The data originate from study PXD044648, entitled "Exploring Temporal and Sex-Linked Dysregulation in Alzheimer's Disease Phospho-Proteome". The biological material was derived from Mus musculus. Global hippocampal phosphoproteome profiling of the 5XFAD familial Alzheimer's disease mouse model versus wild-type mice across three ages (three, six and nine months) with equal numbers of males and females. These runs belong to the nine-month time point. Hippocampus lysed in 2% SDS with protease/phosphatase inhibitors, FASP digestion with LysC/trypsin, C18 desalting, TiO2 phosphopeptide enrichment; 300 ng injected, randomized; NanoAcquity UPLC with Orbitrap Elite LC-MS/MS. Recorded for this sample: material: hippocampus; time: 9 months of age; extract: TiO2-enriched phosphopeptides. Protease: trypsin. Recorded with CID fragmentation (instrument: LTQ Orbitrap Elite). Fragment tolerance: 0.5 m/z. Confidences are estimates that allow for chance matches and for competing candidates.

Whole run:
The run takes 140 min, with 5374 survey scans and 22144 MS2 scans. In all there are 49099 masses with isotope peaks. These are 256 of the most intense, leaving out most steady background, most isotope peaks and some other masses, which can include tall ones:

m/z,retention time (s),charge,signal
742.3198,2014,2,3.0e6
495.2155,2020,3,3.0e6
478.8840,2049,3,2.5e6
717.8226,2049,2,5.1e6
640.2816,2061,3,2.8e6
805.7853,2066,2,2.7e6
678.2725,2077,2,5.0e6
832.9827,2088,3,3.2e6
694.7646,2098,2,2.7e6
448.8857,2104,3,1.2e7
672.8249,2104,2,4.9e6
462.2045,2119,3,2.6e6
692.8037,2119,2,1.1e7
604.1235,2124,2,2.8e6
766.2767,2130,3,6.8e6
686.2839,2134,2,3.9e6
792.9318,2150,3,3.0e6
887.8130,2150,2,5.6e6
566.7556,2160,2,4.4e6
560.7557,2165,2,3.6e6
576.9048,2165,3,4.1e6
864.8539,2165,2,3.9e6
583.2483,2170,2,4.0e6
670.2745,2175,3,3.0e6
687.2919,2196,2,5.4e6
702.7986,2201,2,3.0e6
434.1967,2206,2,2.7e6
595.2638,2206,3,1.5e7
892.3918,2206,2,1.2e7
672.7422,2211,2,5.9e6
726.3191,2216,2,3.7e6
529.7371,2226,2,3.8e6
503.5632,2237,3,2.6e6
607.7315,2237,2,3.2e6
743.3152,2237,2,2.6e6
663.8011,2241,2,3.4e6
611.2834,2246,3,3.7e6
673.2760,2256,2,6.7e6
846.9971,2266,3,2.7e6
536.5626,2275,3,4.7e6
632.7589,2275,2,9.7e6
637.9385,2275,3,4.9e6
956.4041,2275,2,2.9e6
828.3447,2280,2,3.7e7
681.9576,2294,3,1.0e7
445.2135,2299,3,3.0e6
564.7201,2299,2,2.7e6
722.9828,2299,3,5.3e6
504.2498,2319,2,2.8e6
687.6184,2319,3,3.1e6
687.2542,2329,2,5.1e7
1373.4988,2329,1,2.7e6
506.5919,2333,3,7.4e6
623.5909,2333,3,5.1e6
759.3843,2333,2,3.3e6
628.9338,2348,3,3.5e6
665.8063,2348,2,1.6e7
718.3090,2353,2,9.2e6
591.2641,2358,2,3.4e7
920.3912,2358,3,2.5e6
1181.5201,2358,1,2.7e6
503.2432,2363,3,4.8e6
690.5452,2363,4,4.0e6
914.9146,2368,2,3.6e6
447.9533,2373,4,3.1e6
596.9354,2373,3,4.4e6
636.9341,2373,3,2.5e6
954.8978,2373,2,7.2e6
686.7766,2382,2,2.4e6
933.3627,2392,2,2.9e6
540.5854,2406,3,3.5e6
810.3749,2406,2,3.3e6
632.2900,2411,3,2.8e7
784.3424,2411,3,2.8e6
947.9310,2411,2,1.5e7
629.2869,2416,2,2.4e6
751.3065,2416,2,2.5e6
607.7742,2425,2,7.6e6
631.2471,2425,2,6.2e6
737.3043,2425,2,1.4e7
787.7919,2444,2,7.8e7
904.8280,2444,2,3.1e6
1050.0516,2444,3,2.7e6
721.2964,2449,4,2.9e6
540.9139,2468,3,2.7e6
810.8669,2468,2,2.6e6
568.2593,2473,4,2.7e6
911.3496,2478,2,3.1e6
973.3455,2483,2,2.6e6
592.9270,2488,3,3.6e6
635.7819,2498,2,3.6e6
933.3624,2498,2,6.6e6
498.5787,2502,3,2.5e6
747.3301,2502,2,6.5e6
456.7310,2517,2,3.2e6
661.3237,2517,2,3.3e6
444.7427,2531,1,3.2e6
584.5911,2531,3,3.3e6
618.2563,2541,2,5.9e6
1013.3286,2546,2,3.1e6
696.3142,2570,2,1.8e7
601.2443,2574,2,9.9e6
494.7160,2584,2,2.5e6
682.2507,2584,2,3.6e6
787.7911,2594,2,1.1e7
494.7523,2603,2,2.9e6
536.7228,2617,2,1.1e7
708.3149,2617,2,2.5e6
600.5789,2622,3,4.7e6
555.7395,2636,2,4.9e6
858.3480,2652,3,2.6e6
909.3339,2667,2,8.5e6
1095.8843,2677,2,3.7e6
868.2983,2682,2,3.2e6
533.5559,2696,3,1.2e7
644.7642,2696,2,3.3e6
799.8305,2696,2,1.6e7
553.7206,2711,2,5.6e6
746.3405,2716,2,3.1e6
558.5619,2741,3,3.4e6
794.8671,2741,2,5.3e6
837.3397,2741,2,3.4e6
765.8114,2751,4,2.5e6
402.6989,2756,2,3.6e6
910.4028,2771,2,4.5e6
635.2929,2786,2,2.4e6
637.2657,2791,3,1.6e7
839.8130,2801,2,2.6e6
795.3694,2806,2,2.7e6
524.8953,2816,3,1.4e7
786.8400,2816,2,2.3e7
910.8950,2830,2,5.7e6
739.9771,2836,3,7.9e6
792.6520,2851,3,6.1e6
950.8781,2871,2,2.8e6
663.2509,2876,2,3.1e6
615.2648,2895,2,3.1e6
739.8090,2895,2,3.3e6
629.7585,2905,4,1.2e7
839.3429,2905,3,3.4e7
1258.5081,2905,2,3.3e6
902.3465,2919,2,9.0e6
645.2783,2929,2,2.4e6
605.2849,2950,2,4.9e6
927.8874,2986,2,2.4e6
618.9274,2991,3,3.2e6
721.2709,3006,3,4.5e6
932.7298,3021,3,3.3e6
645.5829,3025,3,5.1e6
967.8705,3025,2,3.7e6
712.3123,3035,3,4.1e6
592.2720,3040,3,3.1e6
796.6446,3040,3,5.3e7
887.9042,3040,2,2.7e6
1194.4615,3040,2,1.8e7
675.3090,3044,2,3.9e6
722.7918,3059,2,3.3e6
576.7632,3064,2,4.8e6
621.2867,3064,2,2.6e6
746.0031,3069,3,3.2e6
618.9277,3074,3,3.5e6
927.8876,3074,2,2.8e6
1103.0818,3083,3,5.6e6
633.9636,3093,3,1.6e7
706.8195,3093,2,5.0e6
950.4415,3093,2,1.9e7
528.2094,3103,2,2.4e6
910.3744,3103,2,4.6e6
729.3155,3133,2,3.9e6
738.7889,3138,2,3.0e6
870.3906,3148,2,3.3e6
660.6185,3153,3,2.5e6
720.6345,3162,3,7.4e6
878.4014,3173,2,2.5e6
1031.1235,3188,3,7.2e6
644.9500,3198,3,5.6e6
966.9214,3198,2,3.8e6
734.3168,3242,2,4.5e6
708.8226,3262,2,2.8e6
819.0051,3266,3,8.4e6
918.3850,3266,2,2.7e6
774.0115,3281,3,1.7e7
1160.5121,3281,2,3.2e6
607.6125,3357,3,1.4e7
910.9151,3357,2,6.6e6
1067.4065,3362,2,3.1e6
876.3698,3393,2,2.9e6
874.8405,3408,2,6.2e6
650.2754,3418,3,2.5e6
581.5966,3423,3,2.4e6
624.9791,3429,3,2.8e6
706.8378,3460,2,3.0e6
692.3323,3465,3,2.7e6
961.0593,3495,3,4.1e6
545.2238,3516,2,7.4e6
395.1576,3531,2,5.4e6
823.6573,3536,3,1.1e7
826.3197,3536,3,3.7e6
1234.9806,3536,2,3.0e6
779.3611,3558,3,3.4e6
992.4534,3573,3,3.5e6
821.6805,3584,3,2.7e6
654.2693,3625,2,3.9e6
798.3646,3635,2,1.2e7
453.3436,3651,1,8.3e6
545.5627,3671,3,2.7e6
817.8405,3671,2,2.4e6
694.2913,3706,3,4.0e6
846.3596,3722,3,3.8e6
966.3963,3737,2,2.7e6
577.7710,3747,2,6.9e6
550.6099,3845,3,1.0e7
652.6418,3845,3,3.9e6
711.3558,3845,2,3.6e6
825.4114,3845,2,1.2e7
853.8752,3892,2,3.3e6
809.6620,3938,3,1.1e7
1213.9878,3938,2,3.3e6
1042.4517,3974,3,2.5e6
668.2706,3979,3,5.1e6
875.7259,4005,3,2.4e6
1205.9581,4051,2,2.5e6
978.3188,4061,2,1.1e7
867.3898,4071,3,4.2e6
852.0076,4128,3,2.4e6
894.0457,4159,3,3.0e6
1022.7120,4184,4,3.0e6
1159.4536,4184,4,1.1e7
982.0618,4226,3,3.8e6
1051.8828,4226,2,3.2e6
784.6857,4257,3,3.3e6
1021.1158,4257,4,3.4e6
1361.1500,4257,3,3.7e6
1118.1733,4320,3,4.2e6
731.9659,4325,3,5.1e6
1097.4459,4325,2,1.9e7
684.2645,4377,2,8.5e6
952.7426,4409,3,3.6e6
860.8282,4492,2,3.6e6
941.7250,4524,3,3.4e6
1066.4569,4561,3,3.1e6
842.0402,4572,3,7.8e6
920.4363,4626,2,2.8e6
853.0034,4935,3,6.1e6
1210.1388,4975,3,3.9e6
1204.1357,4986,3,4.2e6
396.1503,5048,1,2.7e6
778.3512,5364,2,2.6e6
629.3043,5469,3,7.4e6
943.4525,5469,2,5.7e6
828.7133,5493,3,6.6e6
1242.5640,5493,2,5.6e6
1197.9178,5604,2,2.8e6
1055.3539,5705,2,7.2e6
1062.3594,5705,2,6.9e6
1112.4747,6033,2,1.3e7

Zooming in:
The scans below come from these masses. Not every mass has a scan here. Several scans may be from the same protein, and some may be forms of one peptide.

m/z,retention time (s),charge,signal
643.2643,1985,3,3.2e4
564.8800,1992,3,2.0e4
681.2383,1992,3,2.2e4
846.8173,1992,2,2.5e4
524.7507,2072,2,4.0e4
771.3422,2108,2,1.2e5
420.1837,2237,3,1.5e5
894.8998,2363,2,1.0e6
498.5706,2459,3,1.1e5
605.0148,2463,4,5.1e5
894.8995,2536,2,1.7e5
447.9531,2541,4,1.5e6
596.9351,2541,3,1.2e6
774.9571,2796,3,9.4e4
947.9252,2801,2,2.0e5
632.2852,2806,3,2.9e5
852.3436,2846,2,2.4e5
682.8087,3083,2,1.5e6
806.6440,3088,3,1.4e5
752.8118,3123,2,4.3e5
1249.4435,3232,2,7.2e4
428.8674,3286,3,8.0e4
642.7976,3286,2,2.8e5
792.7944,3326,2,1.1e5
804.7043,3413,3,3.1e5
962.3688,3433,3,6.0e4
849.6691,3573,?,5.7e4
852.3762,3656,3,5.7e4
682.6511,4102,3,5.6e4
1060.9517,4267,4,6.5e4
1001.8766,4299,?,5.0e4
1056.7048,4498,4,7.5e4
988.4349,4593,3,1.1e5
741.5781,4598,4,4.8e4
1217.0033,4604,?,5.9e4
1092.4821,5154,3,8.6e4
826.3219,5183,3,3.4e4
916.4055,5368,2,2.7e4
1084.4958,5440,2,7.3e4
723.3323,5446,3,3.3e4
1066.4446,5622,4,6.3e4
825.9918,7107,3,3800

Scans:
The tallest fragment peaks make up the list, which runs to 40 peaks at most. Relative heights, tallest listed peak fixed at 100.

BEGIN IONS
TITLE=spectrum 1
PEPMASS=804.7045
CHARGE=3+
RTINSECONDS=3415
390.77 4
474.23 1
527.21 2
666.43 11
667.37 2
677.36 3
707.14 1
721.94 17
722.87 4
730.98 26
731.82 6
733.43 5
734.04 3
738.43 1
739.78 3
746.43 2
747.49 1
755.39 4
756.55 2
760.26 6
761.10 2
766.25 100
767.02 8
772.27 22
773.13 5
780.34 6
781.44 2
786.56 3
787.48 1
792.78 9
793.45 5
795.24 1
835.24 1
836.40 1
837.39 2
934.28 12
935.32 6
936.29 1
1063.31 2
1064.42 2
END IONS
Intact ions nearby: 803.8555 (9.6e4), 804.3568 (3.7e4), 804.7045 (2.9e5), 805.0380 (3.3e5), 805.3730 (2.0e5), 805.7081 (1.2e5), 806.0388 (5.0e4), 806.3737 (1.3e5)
Peptide matches: {"ESS(ph)REALVEPASES(ph)PRPALAR": "low, 45%", "ES(ph)SREALVEPASES(ph)PRPALAR": "low, 40%"}
These differ only in where the modification sits.
Peak labels under the best match:
730.98	y13(2+)
772.27	parent-H3PO4(3+)
721.94	y13-H2O(2+)
934.28	b8-H2O or b16-H2O(2+)
666.43	y12(2+) or y6-NH3
733.43	b13(2+)
755.39	b7-H3PO4
390.77	y7(2+)
756.55	b7-H3PO4 isotope

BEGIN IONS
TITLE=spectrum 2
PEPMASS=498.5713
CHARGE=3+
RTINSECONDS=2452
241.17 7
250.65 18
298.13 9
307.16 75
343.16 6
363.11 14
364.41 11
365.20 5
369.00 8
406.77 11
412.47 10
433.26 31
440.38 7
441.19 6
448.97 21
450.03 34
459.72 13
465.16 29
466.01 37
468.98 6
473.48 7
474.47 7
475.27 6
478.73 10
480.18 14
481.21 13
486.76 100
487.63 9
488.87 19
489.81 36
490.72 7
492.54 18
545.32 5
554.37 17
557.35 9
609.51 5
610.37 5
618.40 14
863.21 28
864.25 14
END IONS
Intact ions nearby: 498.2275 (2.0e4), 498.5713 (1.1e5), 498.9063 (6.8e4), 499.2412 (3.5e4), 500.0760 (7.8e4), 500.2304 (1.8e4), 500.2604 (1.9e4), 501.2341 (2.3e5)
Peptide matches: {"EEQELHDIHSTR": "very high, 99%"}
Peak labels:
307.16	y5(2+)
489.81	y8(2+)
433.26	y7(2+)
488.87	b8-H2O(2+)
250.65	y4(2+)
492.54	parent-H2O(3+)
554.37	y9(2+)
363.11	y3
618.40	y10(2+)
557.35	b9-H2O(2+)
369.00	b3-H2O
241.17	b2-H2O
545.32	y9-H2O(2+)

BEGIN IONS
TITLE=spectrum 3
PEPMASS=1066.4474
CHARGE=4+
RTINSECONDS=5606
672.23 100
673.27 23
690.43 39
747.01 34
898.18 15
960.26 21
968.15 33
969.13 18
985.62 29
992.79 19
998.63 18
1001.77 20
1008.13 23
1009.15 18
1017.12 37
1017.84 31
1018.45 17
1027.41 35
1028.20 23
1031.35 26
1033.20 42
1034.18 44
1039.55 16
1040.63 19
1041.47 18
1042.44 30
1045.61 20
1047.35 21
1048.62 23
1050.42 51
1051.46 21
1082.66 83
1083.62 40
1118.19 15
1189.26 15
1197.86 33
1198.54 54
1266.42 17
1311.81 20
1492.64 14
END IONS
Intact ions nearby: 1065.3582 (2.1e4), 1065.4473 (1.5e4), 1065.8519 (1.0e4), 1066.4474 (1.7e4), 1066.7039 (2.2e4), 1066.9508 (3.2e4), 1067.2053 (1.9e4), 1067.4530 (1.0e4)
Peptide matches: {"DC(cam)FPYNNY(ph)PDSDDDTEAPPPYSPIGDDVQLLPTPSDR": "very low, 25%", "DC(cam)FPY(ph)NNYPDSDDDTEAPPPYSPIGDDVQLLPTPSDR": "very low, 20%", "DC(cam)FPYNNYPDS(ph)DDDTEAPPPYSPIGDDVQLLPTPSDR": "very low, 10%"}
These differ only in where the modification sits.
Peak labels under the best match:
672.23	y6
1082.66	y20(2+)
1034.18	y19(2+)
985.62	y18(2+)
673.27	y6 isotope
1118.19	y21(2+)

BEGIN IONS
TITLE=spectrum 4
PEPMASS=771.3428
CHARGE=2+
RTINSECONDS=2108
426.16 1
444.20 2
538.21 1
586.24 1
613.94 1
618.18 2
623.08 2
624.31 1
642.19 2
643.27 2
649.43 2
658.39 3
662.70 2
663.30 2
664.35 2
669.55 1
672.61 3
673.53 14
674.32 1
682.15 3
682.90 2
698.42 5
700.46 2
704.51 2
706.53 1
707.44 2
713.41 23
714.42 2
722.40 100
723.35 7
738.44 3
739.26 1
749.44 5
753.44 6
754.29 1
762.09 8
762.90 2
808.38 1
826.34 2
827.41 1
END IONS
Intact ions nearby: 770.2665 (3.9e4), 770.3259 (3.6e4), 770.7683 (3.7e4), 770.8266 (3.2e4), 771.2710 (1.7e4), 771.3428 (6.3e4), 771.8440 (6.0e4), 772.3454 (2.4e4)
Peptide matches: {"KRS(ph)PS(ph)PSPTPEAK": "very low, 30%", "KRS(ph)PSPS(ph)PTPEAK": "very low, 25%", "KRSPS(ph)PS(ph)PTPEAK": "very low, 20%", "KRS(ph)PSPSPT(ph)PEAK": "very low, 10%"}
These differ only in where the modification sits.
Peak labels under the best match:
722.40	parent-H3PO4(2+)
762.09	parent-H2O(2+)
658.39	y12-H3PO4(2+)
707.44	y12(2+)
618.18	b5-H3PO4

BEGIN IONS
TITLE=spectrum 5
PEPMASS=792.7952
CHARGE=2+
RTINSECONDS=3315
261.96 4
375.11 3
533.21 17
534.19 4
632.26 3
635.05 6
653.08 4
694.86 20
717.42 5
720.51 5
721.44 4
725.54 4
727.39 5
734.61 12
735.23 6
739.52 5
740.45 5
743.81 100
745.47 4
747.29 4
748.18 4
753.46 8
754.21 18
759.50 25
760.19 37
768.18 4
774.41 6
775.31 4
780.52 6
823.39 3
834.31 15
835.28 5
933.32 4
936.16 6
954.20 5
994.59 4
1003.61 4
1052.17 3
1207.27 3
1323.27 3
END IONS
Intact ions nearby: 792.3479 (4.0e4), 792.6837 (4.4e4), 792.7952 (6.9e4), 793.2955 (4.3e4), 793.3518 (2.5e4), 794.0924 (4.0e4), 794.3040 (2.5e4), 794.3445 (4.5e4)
Peptide matches: {"S(ph)SDS(ph)DVSDVSAISR": "low, 45%", "S(ph)S(ph)DSDVSDVSAISR": "very low, 35%", "SS(ph)DS(ph)DVSDVSAISR": "very low, 20%"}
These differ only in where the modification sits.
Peak labels under the best match:
743.81	parent-H3PO4(2+)
533.21	y5
834.31	y8
835.28	y8 isotope
954.20	b9-H3PO4
534.19	y5 isotope
261.96	y2
747.29	y7
653.08	b6-H3PO4
933.32	y9
1052.17	b9
375.11	y3
632.26	y6
1323.27	b12

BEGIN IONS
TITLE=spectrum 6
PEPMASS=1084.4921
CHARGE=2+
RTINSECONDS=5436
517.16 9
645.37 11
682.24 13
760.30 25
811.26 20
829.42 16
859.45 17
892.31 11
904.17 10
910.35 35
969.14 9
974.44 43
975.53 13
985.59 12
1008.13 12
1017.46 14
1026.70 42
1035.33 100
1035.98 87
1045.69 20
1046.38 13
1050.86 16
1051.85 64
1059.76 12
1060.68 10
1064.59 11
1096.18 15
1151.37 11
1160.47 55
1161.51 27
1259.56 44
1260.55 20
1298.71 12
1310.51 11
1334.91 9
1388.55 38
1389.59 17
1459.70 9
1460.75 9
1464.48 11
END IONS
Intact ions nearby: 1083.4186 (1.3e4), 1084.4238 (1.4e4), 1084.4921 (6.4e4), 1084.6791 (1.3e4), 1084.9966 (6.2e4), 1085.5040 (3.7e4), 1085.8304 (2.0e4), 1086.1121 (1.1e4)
Peptide matches: {"DDLS(ph)PTAEVWDVDQGLISK": "very high, 99%"}
Peak labels:
1035.33	parent-H3PO4(2+)
1160.47	y10
1259.56	y11
974.44	y9
1026.70	y18(2+)
1388.55	y12
910.35	b9-H3PO4
1161.51	y10 isotope
760.30	y7
1260.55	y11 isotope
811.26	b8-H3PO4
1389.59	y12 isotope
859.45	y8
829.42	y15(2+)
975.53	y9 isotope
682.24	b7-H3PO4
645.37	y6
1310.51	b12-H3PO4
1459.70	y13
517.16	y5
1460.75	y13 isotope

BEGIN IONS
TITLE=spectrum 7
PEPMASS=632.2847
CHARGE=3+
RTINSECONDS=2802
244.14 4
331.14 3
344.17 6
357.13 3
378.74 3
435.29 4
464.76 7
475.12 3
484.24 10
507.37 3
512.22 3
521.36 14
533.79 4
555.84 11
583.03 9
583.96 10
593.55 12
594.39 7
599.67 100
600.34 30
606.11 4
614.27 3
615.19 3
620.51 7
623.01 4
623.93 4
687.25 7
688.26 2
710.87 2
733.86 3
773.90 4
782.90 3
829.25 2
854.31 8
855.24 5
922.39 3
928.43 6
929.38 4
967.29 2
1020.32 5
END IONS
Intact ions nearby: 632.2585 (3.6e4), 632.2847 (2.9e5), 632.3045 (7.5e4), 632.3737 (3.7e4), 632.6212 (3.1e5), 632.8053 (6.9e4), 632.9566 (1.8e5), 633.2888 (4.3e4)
Peptide matches: {"SPERTEEVLS(ph)PDGSPSK": "very high, 99%"}
Peak labels:
599.67	parent-H3PO4(3+)
521.36	b9(2+)
555.84	b10-H3PO4(2+)
484.24	y9(2+)
854.31	y8
464.76	b8(2+)
687.25	y7
928.43	b8
344.17	y7(2+)
855.24	y8 isotope
533.79	y10(2+)
435.29	y9-H3PO4(2+)
929.38	b8 isotope
331.14	y3
378.74	y8-H3PO4(2+)
733.86	b14-H3PO4(2+)
829.25	b7
967.29	y9
710.87	b12(2+)
688.26	y7 isotope

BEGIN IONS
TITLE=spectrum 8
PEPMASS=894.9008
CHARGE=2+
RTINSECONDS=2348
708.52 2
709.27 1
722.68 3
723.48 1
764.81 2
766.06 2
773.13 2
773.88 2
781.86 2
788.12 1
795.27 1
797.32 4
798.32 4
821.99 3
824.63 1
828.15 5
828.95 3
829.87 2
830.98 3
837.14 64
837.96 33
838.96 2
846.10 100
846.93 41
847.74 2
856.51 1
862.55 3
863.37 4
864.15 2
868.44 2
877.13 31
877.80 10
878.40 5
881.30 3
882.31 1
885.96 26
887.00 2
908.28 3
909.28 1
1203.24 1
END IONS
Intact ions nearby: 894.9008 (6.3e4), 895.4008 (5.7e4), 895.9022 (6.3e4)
Peptide matches: {"EEQELHDIHS(ph)TRSK": "low, 40%", "EEQELHDIHSTRS(ph)K": "very low, 35%", "EEQELHDIHST(ph)RSK": "very low, 20%"}
These differ only in where the modification sits.
Peak labels under the best match:
846.10	parent-H3PO4(2+)
885.96	parent-H2O(2+)
863.37	b7-H2O
881.30	b7
882.31	b7 isotope

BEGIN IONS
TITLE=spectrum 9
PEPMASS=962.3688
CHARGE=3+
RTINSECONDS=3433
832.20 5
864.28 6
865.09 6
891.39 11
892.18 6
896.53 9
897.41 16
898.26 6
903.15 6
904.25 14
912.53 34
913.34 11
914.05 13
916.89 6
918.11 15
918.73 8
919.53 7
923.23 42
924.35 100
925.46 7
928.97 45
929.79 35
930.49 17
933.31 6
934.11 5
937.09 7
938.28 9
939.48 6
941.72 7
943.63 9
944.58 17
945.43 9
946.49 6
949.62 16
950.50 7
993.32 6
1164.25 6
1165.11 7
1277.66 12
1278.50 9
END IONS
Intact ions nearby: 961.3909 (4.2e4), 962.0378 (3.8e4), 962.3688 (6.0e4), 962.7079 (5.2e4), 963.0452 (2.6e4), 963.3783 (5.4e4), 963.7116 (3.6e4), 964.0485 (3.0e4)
Peptide matches: no peptide assigned

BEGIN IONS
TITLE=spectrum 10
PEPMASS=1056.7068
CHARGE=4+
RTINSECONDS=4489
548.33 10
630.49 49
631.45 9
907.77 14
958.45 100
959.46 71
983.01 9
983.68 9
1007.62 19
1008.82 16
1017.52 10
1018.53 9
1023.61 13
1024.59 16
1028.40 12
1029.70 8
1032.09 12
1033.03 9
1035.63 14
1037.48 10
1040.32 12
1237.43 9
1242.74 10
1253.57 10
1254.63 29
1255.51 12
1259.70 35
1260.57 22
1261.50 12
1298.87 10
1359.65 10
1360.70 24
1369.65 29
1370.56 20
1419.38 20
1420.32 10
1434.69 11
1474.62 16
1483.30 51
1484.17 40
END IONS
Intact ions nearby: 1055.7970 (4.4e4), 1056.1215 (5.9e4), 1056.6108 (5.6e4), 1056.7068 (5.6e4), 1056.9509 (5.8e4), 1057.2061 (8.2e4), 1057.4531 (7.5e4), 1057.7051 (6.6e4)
Peptide matches: {"YGTELNQGDMKPPS(ph)YDSDEGNETEVQPQQNSQLMWK": "very low, 20%", "YGTELNQGDMKPPSYDS(ph)DEGNETEVQPQQNSQLMWK": "very low, 15%", "YGTELNQGDMKPPSY(ph)DSDEGNETEVQPQQNSQLMWK": "very low, 15%"}
These differ only in where the modification sits.
Peak labels under the best match:
1483.30	b26(2+)
630.49	y10(2+)
1259.70	y10
1369.65	b24(2+) or y11-H2O
1254.63	b22(2+)
1360.70	b24-H2O(2+)
1260.57	y10 isotope
1419.38	b25(2+)
1040.32	b18(2+)
1017.52	y8-NH3
1237.43	b11

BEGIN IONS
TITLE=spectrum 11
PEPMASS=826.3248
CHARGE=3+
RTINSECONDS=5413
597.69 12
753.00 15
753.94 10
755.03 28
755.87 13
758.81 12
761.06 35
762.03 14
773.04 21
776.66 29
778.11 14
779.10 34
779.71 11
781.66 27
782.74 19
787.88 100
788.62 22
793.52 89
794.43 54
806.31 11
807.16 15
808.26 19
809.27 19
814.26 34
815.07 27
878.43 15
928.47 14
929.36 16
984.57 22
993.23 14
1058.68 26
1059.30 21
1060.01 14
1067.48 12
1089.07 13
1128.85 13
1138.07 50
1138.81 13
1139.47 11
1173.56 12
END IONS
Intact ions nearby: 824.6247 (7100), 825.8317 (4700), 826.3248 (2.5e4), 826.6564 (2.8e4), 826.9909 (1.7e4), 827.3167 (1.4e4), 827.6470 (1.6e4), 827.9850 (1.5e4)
Peptide matches: {"MAGTMETSEMVNGAAEQRTS(ph)S(ph)K as its M+1 isotope": "very low, 15%", "MAGTMET(ph)SEMVN(deam)GAAEQRTSS(ph)K": "very low, 10%", "MAGTMETS(ph)EMVNGAAEQRTSS(ph)K as its M+1 isotope": "very low, 5%", "MAGTMETSEMVNGAAEQRT(ph)SS(ph)K as its M+1 isotope": "very low, 5%"}
Peak labels under the best match:
793.52	parent-H3PO4(3+)
1058.68	y18(2+)
928.47	y16(2+)
1060.01	y19-H3PO4(2+)
993.23	y17(2+)
758.81	y20(3+)

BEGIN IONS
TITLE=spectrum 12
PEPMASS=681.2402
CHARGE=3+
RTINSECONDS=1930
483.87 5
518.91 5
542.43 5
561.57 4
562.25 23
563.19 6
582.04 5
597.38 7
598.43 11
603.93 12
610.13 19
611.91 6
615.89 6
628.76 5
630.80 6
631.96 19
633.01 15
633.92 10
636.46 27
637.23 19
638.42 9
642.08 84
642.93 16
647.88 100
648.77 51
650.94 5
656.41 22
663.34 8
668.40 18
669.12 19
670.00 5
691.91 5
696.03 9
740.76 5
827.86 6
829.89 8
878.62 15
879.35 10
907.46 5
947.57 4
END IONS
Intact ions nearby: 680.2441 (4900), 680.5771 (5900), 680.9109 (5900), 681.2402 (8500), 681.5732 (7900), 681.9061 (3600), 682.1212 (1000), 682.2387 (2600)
Peptide matches: {"EEENKSS(ph)S(ph)EGGDAGNDTR": "low, 40%", "EEENKS(ph)SS(ph)EGGDAGNDTR": "very low, 30%", "EEENKS(ph)S(ph)SEGGDAGNDTR": "very low, 20%"}
These differ only in where the modification sits.
Peak labels under the best match:
647.88	b11(2+)
562.25	y5
656.41	b12-H3PO4(2+)
663.34	y12(2+)
827.86	y15(2+)
563.19	y5 isotope
740.76	b13(2+)
691.91	b13-H3PO4(2+)

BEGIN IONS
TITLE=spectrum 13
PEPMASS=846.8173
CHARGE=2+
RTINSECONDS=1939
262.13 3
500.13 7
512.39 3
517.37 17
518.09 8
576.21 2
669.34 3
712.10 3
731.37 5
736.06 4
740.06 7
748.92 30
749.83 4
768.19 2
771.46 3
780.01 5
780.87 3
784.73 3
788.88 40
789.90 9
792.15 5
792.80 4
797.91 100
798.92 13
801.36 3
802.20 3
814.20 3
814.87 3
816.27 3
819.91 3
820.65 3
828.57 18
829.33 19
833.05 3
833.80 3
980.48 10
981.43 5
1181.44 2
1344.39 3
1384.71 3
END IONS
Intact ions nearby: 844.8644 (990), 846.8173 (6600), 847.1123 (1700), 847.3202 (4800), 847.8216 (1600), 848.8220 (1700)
Peptide matches: {"HDTSAS(ph)TQST(ph)PASSR": "very low, 25%", "HDTSASTQS(ph)T(ph)PASSR": "very low, 15%", "HDTSAS(ph)TQS(ph)TPASSR": "very low, 15%", "HDTSAST(ph)QST(ph)PASSR": "very low, 10%"}
These differ only in where the modification sits.
Peak labels under the best match:
797.91	parent-H3PO4(2+)
517.37	y5
500.13	y5-NH3
1344.39	b12
512.39	b5
262.13	y2
768.19	y7-NH3
1181.44	y10

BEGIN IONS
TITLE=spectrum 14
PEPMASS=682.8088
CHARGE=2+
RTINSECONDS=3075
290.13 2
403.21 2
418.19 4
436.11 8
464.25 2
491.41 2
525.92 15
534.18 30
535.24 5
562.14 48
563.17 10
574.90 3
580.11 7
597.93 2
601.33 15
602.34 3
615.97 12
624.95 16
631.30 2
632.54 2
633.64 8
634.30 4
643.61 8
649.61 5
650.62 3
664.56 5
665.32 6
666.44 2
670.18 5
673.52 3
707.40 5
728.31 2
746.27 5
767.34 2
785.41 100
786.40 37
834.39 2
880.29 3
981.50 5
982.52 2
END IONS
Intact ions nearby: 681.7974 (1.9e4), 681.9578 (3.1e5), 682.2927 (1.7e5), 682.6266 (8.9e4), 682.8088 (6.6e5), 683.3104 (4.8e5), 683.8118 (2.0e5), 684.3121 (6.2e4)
Peptide matches: {"ESS(ph)PVPSPTLDR": "high, 95%"}
Peak labels:
785.41	y7
562.14	b5-H2O
786.40	y7 isotope
601.33	y5
525.92	y10-H3PO4(2+)
563.17	b5-H2O isotope
580.11	b5
746.27	b7-H2O
981.50	y9
574.90	y10(2+)
602.34	y5 isotope
491.41	y9(2+)
767.34	y7-H2O
403.21	y3
666.44	b7-H3PO4
982.52	y9 isotope
290.13	y2

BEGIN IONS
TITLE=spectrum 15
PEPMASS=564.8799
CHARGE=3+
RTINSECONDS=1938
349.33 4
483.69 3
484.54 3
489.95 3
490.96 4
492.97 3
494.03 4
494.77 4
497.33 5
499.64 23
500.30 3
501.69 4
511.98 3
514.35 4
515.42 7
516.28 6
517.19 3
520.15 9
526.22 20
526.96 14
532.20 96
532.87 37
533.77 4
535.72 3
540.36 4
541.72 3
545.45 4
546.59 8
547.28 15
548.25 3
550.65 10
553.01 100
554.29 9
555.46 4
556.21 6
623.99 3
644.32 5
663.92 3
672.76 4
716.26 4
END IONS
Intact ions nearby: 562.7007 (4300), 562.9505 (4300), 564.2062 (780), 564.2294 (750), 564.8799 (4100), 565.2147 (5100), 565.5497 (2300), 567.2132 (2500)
Peptide matches: {"HDTSASTQS(ph)T(ph)PASSR": "very low, 25%", "HDTSAS(ph)TQST(ph)PASSR": "very low, 20%", "HDTSAST(ph)QST(ph)PASSR": "very low, 10%", "HDTS(ph)ASTQST(ph)PASSR": "very low, 10%"}
These differ only in where the modification sits.
Peak labels under the best match:
532.20	parent-H3PO4(3+)
349.33	y3

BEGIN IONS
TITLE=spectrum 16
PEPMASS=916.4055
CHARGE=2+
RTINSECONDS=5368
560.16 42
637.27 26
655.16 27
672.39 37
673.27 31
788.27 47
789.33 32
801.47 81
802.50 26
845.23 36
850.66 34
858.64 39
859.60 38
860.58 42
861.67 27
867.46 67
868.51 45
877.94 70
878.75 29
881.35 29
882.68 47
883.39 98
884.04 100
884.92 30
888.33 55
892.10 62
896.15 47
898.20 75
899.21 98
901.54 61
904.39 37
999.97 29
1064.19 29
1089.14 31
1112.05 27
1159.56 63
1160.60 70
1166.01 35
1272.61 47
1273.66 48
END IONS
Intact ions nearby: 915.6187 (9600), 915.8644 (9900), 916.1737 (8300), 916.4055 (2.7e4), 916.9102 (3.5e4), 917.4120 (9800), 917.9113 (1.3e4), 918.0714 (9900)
Peptide matches: {"DGSGY(ph)IDENELDALLK": "low, 50%", "DGS(ph)GYIDENELDALLK": "low, 40%"}
These differ only in where the modification sits.
Peak labels under the best match:
801.47	y7
1159.56	y10
1272.61	y11
788.27	b7
560.16	b5
672.39	y6
655.16	b6-H2O
802.50	y7 isotope

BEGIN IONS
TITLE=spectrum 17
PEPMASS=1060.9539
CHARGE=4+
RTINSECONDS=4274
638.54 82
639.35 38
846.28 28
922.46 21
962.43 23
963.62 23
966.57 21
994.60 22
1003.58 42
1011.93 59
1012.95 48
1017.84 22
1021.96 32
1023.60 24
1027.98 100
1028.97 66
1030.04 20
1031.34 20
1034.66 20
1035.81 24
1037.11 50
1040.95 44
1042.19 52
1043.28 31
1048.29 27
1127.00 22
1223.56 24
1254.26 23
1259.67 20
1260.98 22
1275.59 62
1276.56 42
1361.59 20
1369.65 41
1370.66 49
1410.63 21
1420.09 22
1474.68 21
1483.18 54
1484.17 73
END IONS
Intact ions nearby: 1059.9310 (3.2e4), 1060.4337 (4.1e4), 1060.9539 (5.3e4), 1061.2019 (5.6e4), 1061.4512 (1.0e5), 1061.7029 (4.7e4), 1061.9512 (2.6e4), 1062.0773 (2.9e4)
Peptide matches: {"YGTELNQGDMKPPSY(ph)DSDEGNETEVQPQQNSQLM(ox)WK as its M+1 isotope": "very low, 15%", "YGTELNQGDMKPPSYDS(ph)DEGNETEVQPQQNSQLM(ox)WK as its M+1 isotope": "very low, 15%", "Y(ph)GTELNQGDMKPPSYDSDEGNETEVQPQQNSQLM(ox)WK as its M+1 isotope": "very low, 10%", "YGTELNQGDMKPPS(ph)YDSDEGNETEVQPQQNSQLM(ox)WK as its M+1 isotope": "very low, 10%"}
These differ only in where the modification sits.
Peak labels under the best match:
638.54	y10(2+)
1275.59	y10
1483.18	b26(2+)
1276.56	y10 isotope
1369.65	b24(2+)
846.28	b8-NH3
922.46	y7
1361.59	y22(2+)

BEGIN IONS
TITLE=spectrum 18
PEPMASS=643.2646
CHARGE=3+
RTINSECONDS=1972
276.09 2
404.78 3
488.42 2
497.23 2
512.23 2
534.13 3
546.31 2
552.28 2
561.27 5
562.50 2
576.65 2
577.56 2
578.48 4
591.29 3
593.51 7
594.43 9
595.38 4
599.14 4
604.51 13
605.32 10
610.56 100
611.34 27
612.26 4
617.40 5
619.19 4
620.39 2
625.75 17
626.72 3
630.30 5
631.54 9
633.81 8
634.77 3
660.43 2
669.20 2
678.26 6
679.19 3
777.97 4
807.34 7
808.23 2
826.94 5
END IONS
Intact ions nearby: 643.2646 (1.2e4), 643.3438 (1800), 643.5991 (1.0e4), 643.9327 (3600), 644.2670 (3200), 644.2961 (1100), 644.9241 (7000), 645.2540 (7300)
Peptide matches: {"THSREQSS(ph)QESGEETR": "very low, 35%", "THSREQS(ph)SQESGEETR": "very low, 30%", "THS(ph)REQSSQESGEETR": "very low, 20%", "T(ph)HSREQSSQESGEETR": "very low, 15%"}
These differ only in where the modification sits.
Peak labels under the best match:
610.56	parent-H3PO4(3+)
625.75	b10(2+)
807.34	y7
678.26	y6
561.27	b9(2+)
826.94	b14(2+)
777.97	b14-H3PO4(2+)
679.19	y6 isotope
591.29	y5
534.13	y4
276.09	y2
512.23	b9-H3PO4(2+)
497.23	b8(2+)
808.23	y7 isotope

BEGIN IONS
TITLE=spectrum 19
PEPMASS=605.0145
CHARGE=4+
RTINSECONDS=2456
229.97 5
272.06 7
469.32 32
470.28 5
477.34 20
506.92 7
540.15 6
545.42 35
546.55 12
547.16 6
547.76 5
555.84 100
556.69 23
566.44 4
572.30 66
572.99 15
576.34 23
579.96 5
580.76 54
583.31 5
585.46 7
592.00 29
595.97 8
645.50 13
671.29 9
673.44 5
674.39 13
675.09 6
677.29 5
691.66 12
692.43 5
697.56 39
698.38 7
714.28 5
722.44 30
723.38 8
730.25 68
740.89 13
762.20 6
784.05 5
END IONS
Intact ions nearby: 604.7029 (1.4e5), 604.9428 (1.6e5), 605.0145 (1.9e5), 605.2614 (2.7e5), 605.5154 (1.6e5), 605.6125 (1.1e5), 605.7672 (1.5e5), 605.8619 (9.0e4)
Peptide matches: {"TQS(ph)SGQDGRPQEEPHAEDLQK": "low, 45%", "TQSS(ph)GQDGRPQEEPHAEDLQK": "very low, 35%", "T(ph)QSSGQDGRPQEEPHAEDLQK": "very low, 15%"}
These differ only in where the modification sits.
Peak labels under the best match:
730.25	y19(3+)
572.30	b15(3+)
580.76	parent-H3PO4(4+)
697.56	y19-H3PO4(3+)
545.42	y14(3+)
469.32	y8(2+)
674.39	y18(3+)
645.50	y17(3+)
740.89	b13(2+)
691.66	b13-H3PO4(2+)
784.05	b7
229.97	b2

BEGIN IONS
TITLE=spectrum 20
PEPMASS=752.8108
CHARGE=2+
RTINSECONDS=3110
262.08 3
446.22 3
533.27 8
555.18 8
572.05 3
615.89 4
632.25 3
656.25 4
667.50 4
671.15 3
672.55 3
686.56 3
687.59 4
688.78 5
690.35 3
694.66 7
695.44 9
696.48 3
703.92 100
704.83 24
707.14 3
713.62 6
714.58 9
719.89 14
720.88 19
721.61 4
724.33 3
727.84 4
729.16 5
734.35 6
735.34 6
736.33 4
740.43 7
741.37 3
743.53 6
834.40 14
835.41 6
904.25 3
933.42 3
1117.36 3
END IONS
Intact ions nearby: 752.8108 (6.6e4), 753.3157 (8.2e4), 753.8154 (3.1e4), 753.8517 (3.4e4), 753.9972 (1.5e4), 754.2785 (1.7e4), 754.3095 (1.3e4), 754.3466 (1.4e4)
Peptide matches: {"S(ph)SDSDVSDVSAISR": "very low, 35%", "SS(ph)DSDVSDVSAISR": "very low, 30%", "SSDS(ph)DVSDVSAISR": "very low, 25%"}
These differ only in where the modification sits.
Peak labels under the best match:
703.92	parent-H3PO4(2+)
834.40	y8
533.27	y5
835.41	y8 isotope
632.25	y6
262.08	y2
671.15	b6
446.22	y4
572.05	b5
933.42	y9

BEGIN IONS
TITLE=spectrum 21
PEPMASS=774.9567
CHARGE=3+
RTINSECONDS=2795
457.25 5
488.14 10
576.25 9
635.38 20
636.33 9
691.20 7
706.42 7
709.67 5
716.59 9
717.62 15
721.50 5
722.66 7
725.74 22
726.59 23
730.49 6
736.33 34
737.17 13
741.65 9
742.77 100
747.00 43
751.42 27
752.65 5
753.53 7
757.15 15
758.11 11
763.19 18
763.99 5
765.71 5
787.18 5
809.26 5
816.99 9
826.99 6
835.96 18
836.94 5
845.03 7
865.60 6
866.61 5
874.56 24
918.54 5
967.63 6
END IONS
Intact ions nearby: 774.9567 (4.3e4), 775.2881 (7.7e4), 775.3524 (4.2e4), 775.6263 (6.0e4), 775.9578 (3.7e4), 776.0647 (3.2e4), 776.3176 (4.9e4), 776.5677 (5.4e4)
Peptide matches: {"AC(cam)SAGEDPNGSDSS(ph)DSAFQNAR": "very low, 25%", "AC(cam)SAGEDPNGSDS(ph)SDSAFQNAR": "very low, 25%", "AC(cam)SAGEDPNGSDSSDS(ph)AFQNAR": "very low, 20%", "AC(cam)SAGEDPNGS(ph)DSSDSAFQNAR": "very low, 20%"}
These differ only in where the modification sits.
Peak labels under the best match:
742.77	parent-H3PO4(3+)
874.56	y16(2+)
635.38	y5
835.96	b17-H2O(2+)
816.99	y15(2+)
576.25	b6
636.33	y5 isotope
691.20	b7
706.42	y6
845.03	b17(2+)
967.63	y18(2+)
809.26	b16(2+)

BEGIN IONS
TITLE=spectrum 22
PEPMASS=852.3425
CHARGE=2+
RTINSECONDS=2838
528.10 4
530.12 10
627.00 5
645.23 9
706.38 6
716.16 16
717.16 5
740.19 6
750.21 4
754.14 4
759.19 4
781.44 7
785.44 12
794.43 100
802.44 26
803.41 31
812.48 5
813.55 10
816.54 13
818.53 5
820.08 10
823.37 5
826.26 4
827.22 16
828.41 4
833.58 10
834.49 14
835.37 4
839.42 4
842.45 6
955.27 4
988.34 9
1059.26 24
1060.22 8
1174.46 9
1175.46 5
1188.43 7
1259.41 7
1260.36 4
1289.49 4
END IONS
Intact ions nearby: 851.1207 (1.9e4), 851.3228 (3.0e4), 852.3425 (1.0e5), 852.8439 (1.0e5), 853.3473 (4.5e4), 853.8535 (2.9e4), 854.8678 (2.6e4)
Peptide matches: {"VSEEAESQQWDTS(ph)K": "moderate, 70%", "VSEEAESQQWDT(ph)SK": "very low, 30%"}
These differ only in where the modification sits.
Peak labels under the best match:
803.41	parent-H3PO4(2+)
1059.26	y8
716.16	y5
827.22	y6-NH3
530.12	y4
988.34	b9
645.23	b6
1174.46	b10
1060.22	y8 isotope
1259.41	y10
1188.43	y9
1175.46	b10 isotope
717.16	y5 isotope
826.26	y6-H2O
759.19	y12(2+)
955.27	y7-NH3
828.41	y6-NH3 isotope
1260.36	y10 isotope
1289.49	b11

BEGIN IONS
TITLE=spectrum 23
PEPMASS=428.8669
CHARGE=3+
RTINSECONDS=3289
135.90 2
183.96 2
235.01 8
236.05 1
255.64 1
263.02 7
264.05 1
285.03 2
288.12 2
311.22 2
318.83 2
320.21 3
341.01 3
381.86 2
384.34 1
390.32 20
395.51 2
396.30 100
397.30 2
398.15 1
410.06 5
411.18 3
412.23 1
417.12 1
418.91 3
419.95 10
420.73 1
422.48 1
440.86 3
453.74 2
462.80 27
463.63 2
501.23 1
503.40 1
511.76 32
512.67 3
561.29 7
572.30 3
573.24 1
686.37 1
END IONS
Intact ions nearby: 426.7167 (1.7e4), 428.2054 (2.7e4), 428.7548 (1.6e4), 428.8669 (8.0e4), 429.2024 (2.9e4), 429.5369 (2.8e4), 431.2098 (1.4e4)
Peptide matches: {"YVTS(ph)DELLHK": "high, 85%", "YVT(ph)SDELLHK": "very low, 10%"}
These differ only in where the modification sits.
Peak labels under the best match:
396.30	parent-H3PO4(3+)
511.76	y8(2+)
462.80	y8-H3PO4(2+)
235.01	a2
263.02	b2
320.21	y5(2+)

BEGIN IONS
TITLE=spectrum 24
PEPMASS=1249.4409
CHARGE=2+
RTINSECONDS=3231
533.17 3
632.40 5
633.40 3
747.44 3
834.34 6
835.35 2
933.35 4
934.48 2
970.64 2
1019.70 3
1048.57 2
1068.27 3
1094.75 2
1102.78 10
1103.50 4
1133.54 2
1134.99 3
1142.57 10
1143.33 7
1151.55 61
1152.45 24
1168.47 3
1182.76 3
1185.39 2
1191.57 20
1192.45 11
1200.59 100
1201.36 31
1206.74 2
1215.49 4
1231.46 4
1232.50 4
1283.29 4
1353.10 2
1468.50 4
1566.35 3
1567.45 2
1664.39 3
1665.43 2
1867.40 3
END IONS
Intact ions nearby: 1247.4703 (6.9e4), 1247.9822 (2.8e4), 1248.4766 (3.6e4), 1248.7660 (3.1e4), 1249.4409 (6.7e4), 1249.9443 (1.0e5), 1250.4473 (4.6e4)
Peptide matches: {"SC(cam)DNAS(ph)AKS(ph)SDS(ph)DVSDVSAISR": "very low, 30%", "SC(cam)DNAS(ph)AKSS(ph)DS(ph)DVSDVSAISR": "very low, 30%", "S(ph)C(cam)DNASAKSS(ph)DS(ph)DVSDVSAISR": "very low, 10%", "S(ph)C(cam)DNASAKS(ph)SDS(ph)DVSDVSAISR": "very low, 10%"}
These differ only in where the modification sits.
Peak labels under the best match:
1200.59	parent-H3PO4(2+)
834.34	y8
632.40	y6
933.35	y9
1215.49	y11
1232.50	y12-H3PO4
1283.29	b11
1566.35	b14-H3PO4
1867.40	b17-H3PO4
1068.27	y19(2+)
1664.39	b14
1168.47	b10
533.17	y5
747.44	y7
1665.43	b14 isotope
835.35	y8 isotope
1185.39	b11-H3PO4
1048.57	y10

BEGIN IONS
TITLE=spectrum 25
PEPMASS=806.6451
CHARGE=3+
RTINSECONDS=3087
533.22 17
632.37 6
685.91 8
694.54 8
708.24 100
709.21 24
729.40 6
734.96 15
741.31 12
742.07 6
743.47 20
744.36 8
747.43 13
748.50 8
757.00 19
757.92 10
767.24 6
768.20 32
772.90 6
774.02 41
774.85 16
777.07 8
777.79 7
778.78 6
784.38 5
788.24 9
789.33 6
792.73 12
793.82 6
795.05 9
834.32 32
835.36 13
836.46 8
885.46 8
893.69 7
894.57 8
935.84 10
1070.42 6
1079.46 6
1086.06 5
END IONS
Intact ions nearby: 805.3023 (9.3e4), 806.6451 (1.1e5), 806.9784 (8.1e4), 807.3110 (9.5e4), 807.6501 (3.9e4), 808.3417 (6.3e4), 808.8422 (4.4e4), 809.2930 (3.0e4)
Peptide matches: {"S(ph)C(cam)DNAS(ph)AKSSDSDVSDVSAISR": "very low, 20%", "SC(cam)DNAS(ph)AKSSDS(ph)DVSDVSAISR": "very low, 15%", "SC(cam)DNAS(ph)AKSS(ph)DSDVSDVSAISR": "very low, 15%", "SC(cam)DNAS(ph)AKS(ph)SDSDVSDVSAISR": "very low, 15%"}
These differ only in where the modification sits.
Peak labels under the best match:
774.02	parent-H3PO4(3+)
834.32	y8
768.20	b7-H3PO4
743.47	b13(2+)
533.22	y5
747.43	y7
835.36	y8 isotope
792.73	b14(2+)
795.05	b6
777.07	y15(2+) or b6-H2O
894.57	b17-H3PO4(2+)
685.91	b12(2+)
694.54	b13-H3PO4(2+)
748.50	y7 isotope
893.69	b16(2+)
632.37	y6
729.40	y7-H2O

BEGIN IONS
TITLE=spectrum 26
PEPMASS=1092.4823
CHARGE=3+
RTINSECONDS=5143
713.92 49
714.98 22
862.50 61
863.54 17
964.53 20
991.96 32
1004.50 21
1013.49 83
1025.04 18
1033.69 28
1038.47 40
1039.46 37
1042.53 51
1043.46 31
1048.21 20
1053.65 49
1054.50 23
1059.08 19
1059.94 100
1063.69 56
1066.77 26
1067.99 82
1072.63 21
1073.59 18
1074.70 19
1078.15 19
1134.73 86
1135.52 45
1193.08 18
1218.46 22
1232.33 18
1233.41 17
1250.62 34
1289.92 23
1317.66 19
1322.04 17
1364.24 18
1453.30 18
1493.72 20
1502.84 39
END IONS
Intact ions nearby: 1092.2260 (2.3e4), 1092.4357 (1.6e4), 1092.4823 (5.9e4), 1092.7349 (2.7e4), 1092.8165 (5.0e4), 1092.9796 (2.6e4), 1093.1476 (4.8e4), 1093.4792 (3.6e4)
Peptide matches: {"SGAWFFGSGPQQPSQDGTLS(ph)DTATGAGSEVPR": "very low, 15%", "SGAWFFGSGPQQPSQDGTLSDTATGAGS(ph)EVPR": "very low, 15%", "SGAWFFGSGPQQPS(ph)QDGTLSDTATGAGSEVPR": "very low, 5%", "SGAWFFGSGPQQPSQDGT(ph)LSDTATGAGSEVPR": "very low, 5%"}
These differ only in where the modification sits.
Peak labels under the best match:
1059.94	parent-H3PO4(3+)
1013.49	y20(2+)
1502.84	b30(2+)
1250.62	b12
1218.46	y24(2+)
1004.50	y20-H2O(2+)
1493.72	b30-H2O(2+)
964.53	y20-H3PO4(2+)
1364.24	y27(2+)
1193.08	b23-H2O(2+)
1453.30	b29(2+)
1232.33	b25-H3PO4(2+)

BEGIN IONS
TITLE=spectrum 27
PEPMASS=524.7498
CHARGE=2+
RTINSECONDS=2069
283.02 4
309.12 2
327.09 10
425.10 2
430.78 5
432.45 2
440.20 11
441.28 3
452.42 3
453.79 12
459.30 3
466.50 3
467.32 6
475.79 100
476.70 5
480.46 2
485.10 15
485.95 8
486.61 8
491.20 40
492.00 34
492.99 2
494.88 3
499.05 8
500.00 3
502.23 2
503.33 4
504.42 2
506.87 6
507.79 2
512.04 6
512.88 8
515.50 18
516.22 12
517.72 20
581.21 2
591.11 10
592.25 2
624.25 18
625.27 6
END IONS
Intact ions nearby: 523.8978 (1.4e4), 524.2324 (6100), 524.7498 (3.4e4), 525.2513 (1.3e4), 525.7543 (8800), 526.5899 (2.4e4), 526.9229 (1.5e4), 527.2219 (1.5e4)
Peptide matches: {"RTS(ph)PSPPAR": "moderate, 80%", "RT(ph)SPSPPAR": "very low, 5%"}
These differ only in where the modification sits.
Peak labels under the best match:
475.79	parent-H3PO4(2+)
624.25	y6
440.20	y4
327.09	b3-H3PO4
591.11	b5-H2O
625.27	y6 isotope
441.28	y4 isotope
425.10	b3

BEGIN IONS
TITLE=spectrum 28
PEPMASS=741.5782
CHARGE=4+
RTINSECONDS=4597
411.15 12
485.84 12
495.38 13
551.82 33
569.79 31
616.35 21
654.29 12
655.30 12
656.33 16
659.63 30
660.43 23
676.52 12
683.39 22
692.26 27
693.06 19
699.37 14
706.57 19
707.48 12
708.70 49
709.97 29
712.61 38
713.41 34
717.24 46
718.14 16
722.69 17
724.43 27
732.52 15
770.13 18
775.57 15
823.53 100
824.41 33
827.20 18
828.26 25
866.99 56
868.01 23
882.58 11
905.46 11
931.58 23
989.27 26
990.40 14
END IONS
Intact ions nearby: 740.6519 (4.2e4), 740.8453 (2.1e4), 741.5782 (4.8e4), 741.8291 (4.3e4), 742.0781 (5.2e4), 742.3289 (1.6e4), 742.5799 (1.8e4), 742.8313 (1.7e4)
Peptide matches: {"TPQSLEMMAIESPPPSEPAAAEC(cam)QS(ph)PK": "high, 90%"}
Peak labels:
823.53	y15(2+)
866.99	y16(2+)
708.70	b13(2+)
717.24	parent-H3PO4(4+)
569.79	y10(2+)
828.26	y6
931.58	y17(2+)
656.33	b6
699.37	y5 or b13-H2O(2+)
411.15	y3
485.84	y8(2+)
882.58	y17-H3PO4(2+)

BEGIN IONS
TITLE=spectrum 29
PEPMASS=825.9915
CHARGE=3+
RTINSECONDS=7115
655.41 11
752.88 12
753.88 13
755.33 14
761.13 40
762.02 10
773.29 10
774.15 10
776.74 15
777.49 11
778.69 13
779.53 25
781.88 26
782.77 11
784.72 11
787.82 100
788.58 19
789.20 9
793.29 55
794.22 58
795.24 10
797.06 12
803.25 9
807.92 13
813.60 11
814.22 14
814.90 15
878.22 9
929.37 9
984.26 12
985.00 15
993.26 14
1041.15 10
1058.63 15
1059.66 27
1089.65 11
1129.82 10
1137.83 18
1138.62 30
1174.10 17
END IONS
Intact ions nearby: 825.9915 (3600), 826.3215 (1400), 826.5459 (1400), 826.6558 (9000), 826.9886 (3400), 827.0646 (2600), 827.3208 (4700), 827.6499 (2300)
Peptide matches: {"MAGTMETS(ph)EMVNGAAEQRTSS(ph)K": "very low, 15%", "MAGTMETS(ph)EMVNGAAEQRTS(ph)SK": "very low, 15%", "MAGTMETSEMVNGAAEQRTS(ph)S(ph)K": "very low, 10%", "MAGTMETS(ph)EMVNGAAEQRT(ph)SSK": "very low, 5%"}
These differ only in where the modification sits.
Peak labels under the best match:
794.22	y14(2+)
793.29	parent-H3PO4(3+)
1137.83	y20(2+)
1058.63	y18(2+)
993.26	y17(2+)
797.06	b16-H3PO4(2+)
878.22	y15(2+)

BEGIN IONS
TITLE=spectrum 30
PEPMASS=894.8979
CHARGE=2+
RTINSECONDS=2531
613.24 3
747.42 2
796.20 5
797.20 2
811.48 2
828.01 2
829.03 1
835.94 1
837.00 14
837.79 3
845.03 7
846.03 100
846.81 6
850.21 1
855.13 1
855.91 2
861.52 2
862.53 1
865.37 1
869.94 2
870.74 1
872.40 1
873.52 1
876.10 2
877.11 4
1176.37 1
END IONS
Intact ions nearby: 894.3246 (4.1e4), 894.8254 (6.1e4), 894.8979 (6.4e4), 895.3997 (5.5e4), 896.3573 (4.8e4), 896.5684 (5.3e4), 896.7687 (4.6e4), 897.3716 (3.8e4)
Peptide matches: {"S(ph)KEEQELHDIHSTR": "high, 90%"}
Peak labels:
846.03	parent-H3PO4(2+)
613.24	y5
747.42	y12(2+)

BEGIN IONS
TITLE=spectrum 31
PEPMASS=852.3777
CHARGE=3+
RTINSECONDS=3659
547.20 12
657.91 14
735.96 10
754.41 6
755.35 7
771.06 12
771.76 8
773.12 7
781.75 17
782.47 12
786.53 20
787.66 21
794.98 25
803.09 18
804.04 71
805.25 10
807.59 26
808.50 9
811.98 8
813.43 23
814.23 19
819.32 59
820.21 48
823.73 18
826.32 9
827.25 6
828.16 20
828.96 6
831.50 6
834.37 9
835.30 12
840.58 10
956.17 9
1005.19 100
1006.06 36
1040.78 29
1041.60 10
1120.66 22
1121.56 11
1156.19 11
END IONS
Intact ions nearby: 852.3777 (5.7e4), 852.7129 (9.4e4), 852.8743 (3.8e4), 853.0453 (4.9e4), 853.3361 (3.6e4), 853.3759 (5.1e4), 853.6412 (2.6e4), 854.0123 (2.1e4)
Peptide matches: {"DEAC(cam)APTVGALRPC(cam)AT(ph)YPQQNR": "high, 95%"}
Peak labels:
1005.19	y17(2+)
1040.78	y18(2+)
807.59	y14-H3PO4(2+)
1120.66	y19(2+)
828.16	y13(2+)
657.91	y10(2+)
547.20	b5
1156.19	y20(2+)
735.96	y11(2+)
956.17	y17-H3PO4(2+) or y16(2+)
826.32	b8-H2O

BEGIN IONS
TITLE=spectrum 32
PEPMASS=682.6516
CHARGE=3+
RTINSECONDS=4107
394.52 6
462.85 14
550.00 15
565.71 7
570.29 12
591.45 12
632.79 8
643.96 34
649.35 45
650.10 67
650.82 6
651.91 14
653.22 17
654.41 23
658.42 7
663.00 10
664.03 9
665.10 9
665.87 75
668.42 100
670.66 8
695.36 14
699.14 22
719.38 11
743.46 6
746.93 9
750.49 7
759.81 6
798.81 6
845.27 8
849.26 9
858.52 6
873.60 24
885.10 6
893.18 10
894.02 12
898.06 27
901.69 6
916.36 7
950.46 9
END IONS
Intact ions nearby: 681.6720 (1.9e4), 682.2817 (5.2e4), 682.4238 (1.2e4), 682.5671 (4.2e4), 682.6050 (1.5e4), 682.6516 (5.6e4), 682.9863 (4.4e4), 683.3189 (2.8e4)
Peptide matches: {"M(ox)ERPSISVIS(ph)PTS(ph)PGALK": "high, 85%", "M(ox)ERPSISVIS(ph)PT(ph)SPGALK": "very low, 5%"}
These differ only in where the modification sits.
Peak labels under the best match:
650.10	parent-H3PO4(3+)
550.00	b10-H3PO4(2+)
894.02	b16(2+)
845.27	b16-H3PO4(2+)
916.36	b8
565.71	y10(2+)
901.69	b17-H3PO4(2+)
858.52	b15(2+)

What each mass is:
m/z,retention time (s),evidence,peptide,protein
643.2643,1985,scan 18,THSREQSS(ph)QESGEETR (site uncertain),Chgb
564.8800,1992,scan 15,HDTSASTQS(ph)T(ph)PASSR (only a guess),"Sptbn1, if the peptide is right"
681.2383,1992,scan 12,EEENKSS(ph)S(ph)EGGDAGNDTR (site uncertain),Hdgfl3
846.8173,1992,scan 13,HDTSAS(ph)TQST(ph)PASSR (only a guess),"Sptbn1, if the peptide is right"
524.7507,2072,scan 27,RTS(ph)PSPPAR (site uncertain),Ccdc177
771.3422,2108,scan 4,KRS(ph)PS(ph)PSPTPEAK (site uncertain),Smarcc2
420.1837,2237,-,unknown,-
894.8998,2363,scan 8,EEQELHDIHS(ph)TRSK (site uncertain),Gpm6a
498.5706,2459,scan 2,EEQELHDIHSTR,Gpm6a
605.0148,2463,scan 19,TQS(ph)SGQDGRPQEEPHAEDLQK (site uncertain),Pip5k1c
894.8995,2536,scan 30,S(ph)KEEQELHDIHSTR,Gpm6a
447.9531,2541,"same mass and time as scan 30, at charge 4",S(ph)KEEQELHDIHSTR,Gpm6a
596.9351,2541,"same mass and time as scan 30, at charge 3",S(ph)KEEQELHDIHSTR,Gpm6a
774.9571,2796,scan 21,AC(cam)SAGEDPNGSDSS(ph)DSAFQNAR (site uncertain),Prickle2
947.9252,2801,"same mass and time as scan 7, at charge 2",SPERTEEVLS(ph)PDGSPSK,Add3
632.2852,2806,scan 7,SPERTEEVLS(ph)PDGSPSK,Add3
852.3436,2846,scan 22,VSEEAESQQWDTS(ph)K (site uncertain),Sptbn1
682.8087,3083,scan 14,ESS(ph)PVPSPTLDR,Sptbn1
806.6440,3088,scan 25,S(ph)C(cam)DNAS(ph)AKSSDSDVSDVSAISR (only a guess),"Rims1, if the peptide is right"
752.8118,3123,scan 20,S(ph)SDSDVSDVSAISR (site uncertain),Rims1
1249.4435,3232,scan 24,SC(cam)DNAS(ph)AKS(ph)SDS(ph)DVSDVSAISR (only a guess),"Rims1, if the peptide is right"
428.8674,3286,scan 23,YVTS(ph)DELLHK (site uncertain),Prickle2
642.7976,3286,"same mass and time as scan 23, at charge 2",YVTS(ph)DELLHK (site uncertain),Prickle2
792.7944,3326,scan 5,S(ph)SDS(ph)DVSDVSAISR (site uncertain),Rims1
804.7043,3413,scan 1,ESS(ph)REALVEPASES(ph)PRPALAR (site uncertain),Nherf1
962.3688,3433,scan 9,unknown,-
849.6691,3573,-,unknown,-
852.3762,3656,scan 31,DEAC(cam)APTVGALRPC(cam)AT(ph)YPQQNR,Otud7a
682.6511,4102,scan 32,M(ox)ERPSISVIS(ph)PTS(ph)PGALK (site uncertain),Rims1
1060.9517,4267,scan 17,YGTELNQGDMKPPSY(ph)DSDEGNETEVQPQQNSQLM(ox)WK as its M+1 isotope (only a guess),"Strn, if the peptide is right"
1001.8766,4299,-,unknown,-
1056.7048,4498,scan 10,YGTELNQGDMKPPS(ph)YDSDEGNETEVQPQQNSQLMWK (only a guess),"Strn, if the peptide is right"
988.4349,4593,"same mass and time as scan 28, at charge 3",TPQSLEMMAIESPPPSEPAAAEC(cam)QS(ph)PK,Caskin1
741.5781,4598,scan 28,TPQSLEMMAIESPPPSEPAAAEC(cam)QS(ph)PK,Caskin1
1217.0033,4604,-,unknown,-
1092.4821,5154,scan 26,SGAWFFGSGPQQPSQDGTLS(ph)DTATGAGSEVPR (only a guess),"Rims1, if the peptide is right"
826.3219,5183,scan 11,MAGTMETSEMVNGAAEQRTS(ph)S(ph)K as its M+1 isotope (only a guess),"Sptbn1, if the peptide is right"
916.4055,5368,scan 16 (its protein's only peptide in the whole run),DGSGY(ph)IDENELDALLK (site uncertain),Calb2 (rests on one peptide)
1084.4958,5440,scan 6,DDLS(ph)PTAEVWDVDQGLISK,Strn3
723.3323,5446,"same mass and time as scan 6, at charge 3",DDLS(ph)PTAEVWDVDQGLISK,Strn3
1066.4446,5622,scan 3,DC(cam)FPYNNY(ph)PDSDDDTEAPPPYSPIGDDVQLLPTPSDR (only a guess),"Arhgap5, if the peptide is right"
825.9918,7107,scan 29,MAGTMETS(ph)EMVNGAAEQRTSS(ph)K (only a guess),"Sptbn1, if the peptide is right"

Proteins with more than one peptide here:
- Scans 2, 8 and 30: 3 peptides of Neuronal membrane glycoprotein M6-a (Gpm6a, P35802). These scans cover residues 256-271 of its 278 residues.
- Scans 5, 20 and 32: 2 peptides of Regulating synaptic membrane exocytosis protein 1 (Rims1, Q99NE5). These scans cover residues 554-571 and 1110-1123 of its 1463 residues. Scans 24, 25 and 26 may belong here too.
- Scans 14 and 22: 2 peptides of Spectrin beta chain, non-erythrocytic 1 (Sptbn1, Q62261). These scans cover residues 2109-2122 and 2162-2173 of its 2363 residues. Scans 11, 13, 15 and 29 may belong here too.
- Scans 21 and 23: 2 peptides of Prickle-like protein 2 (Prickle2, Q80Y24). These scans cover residues 309-330 and 804-813 of its 845 residues.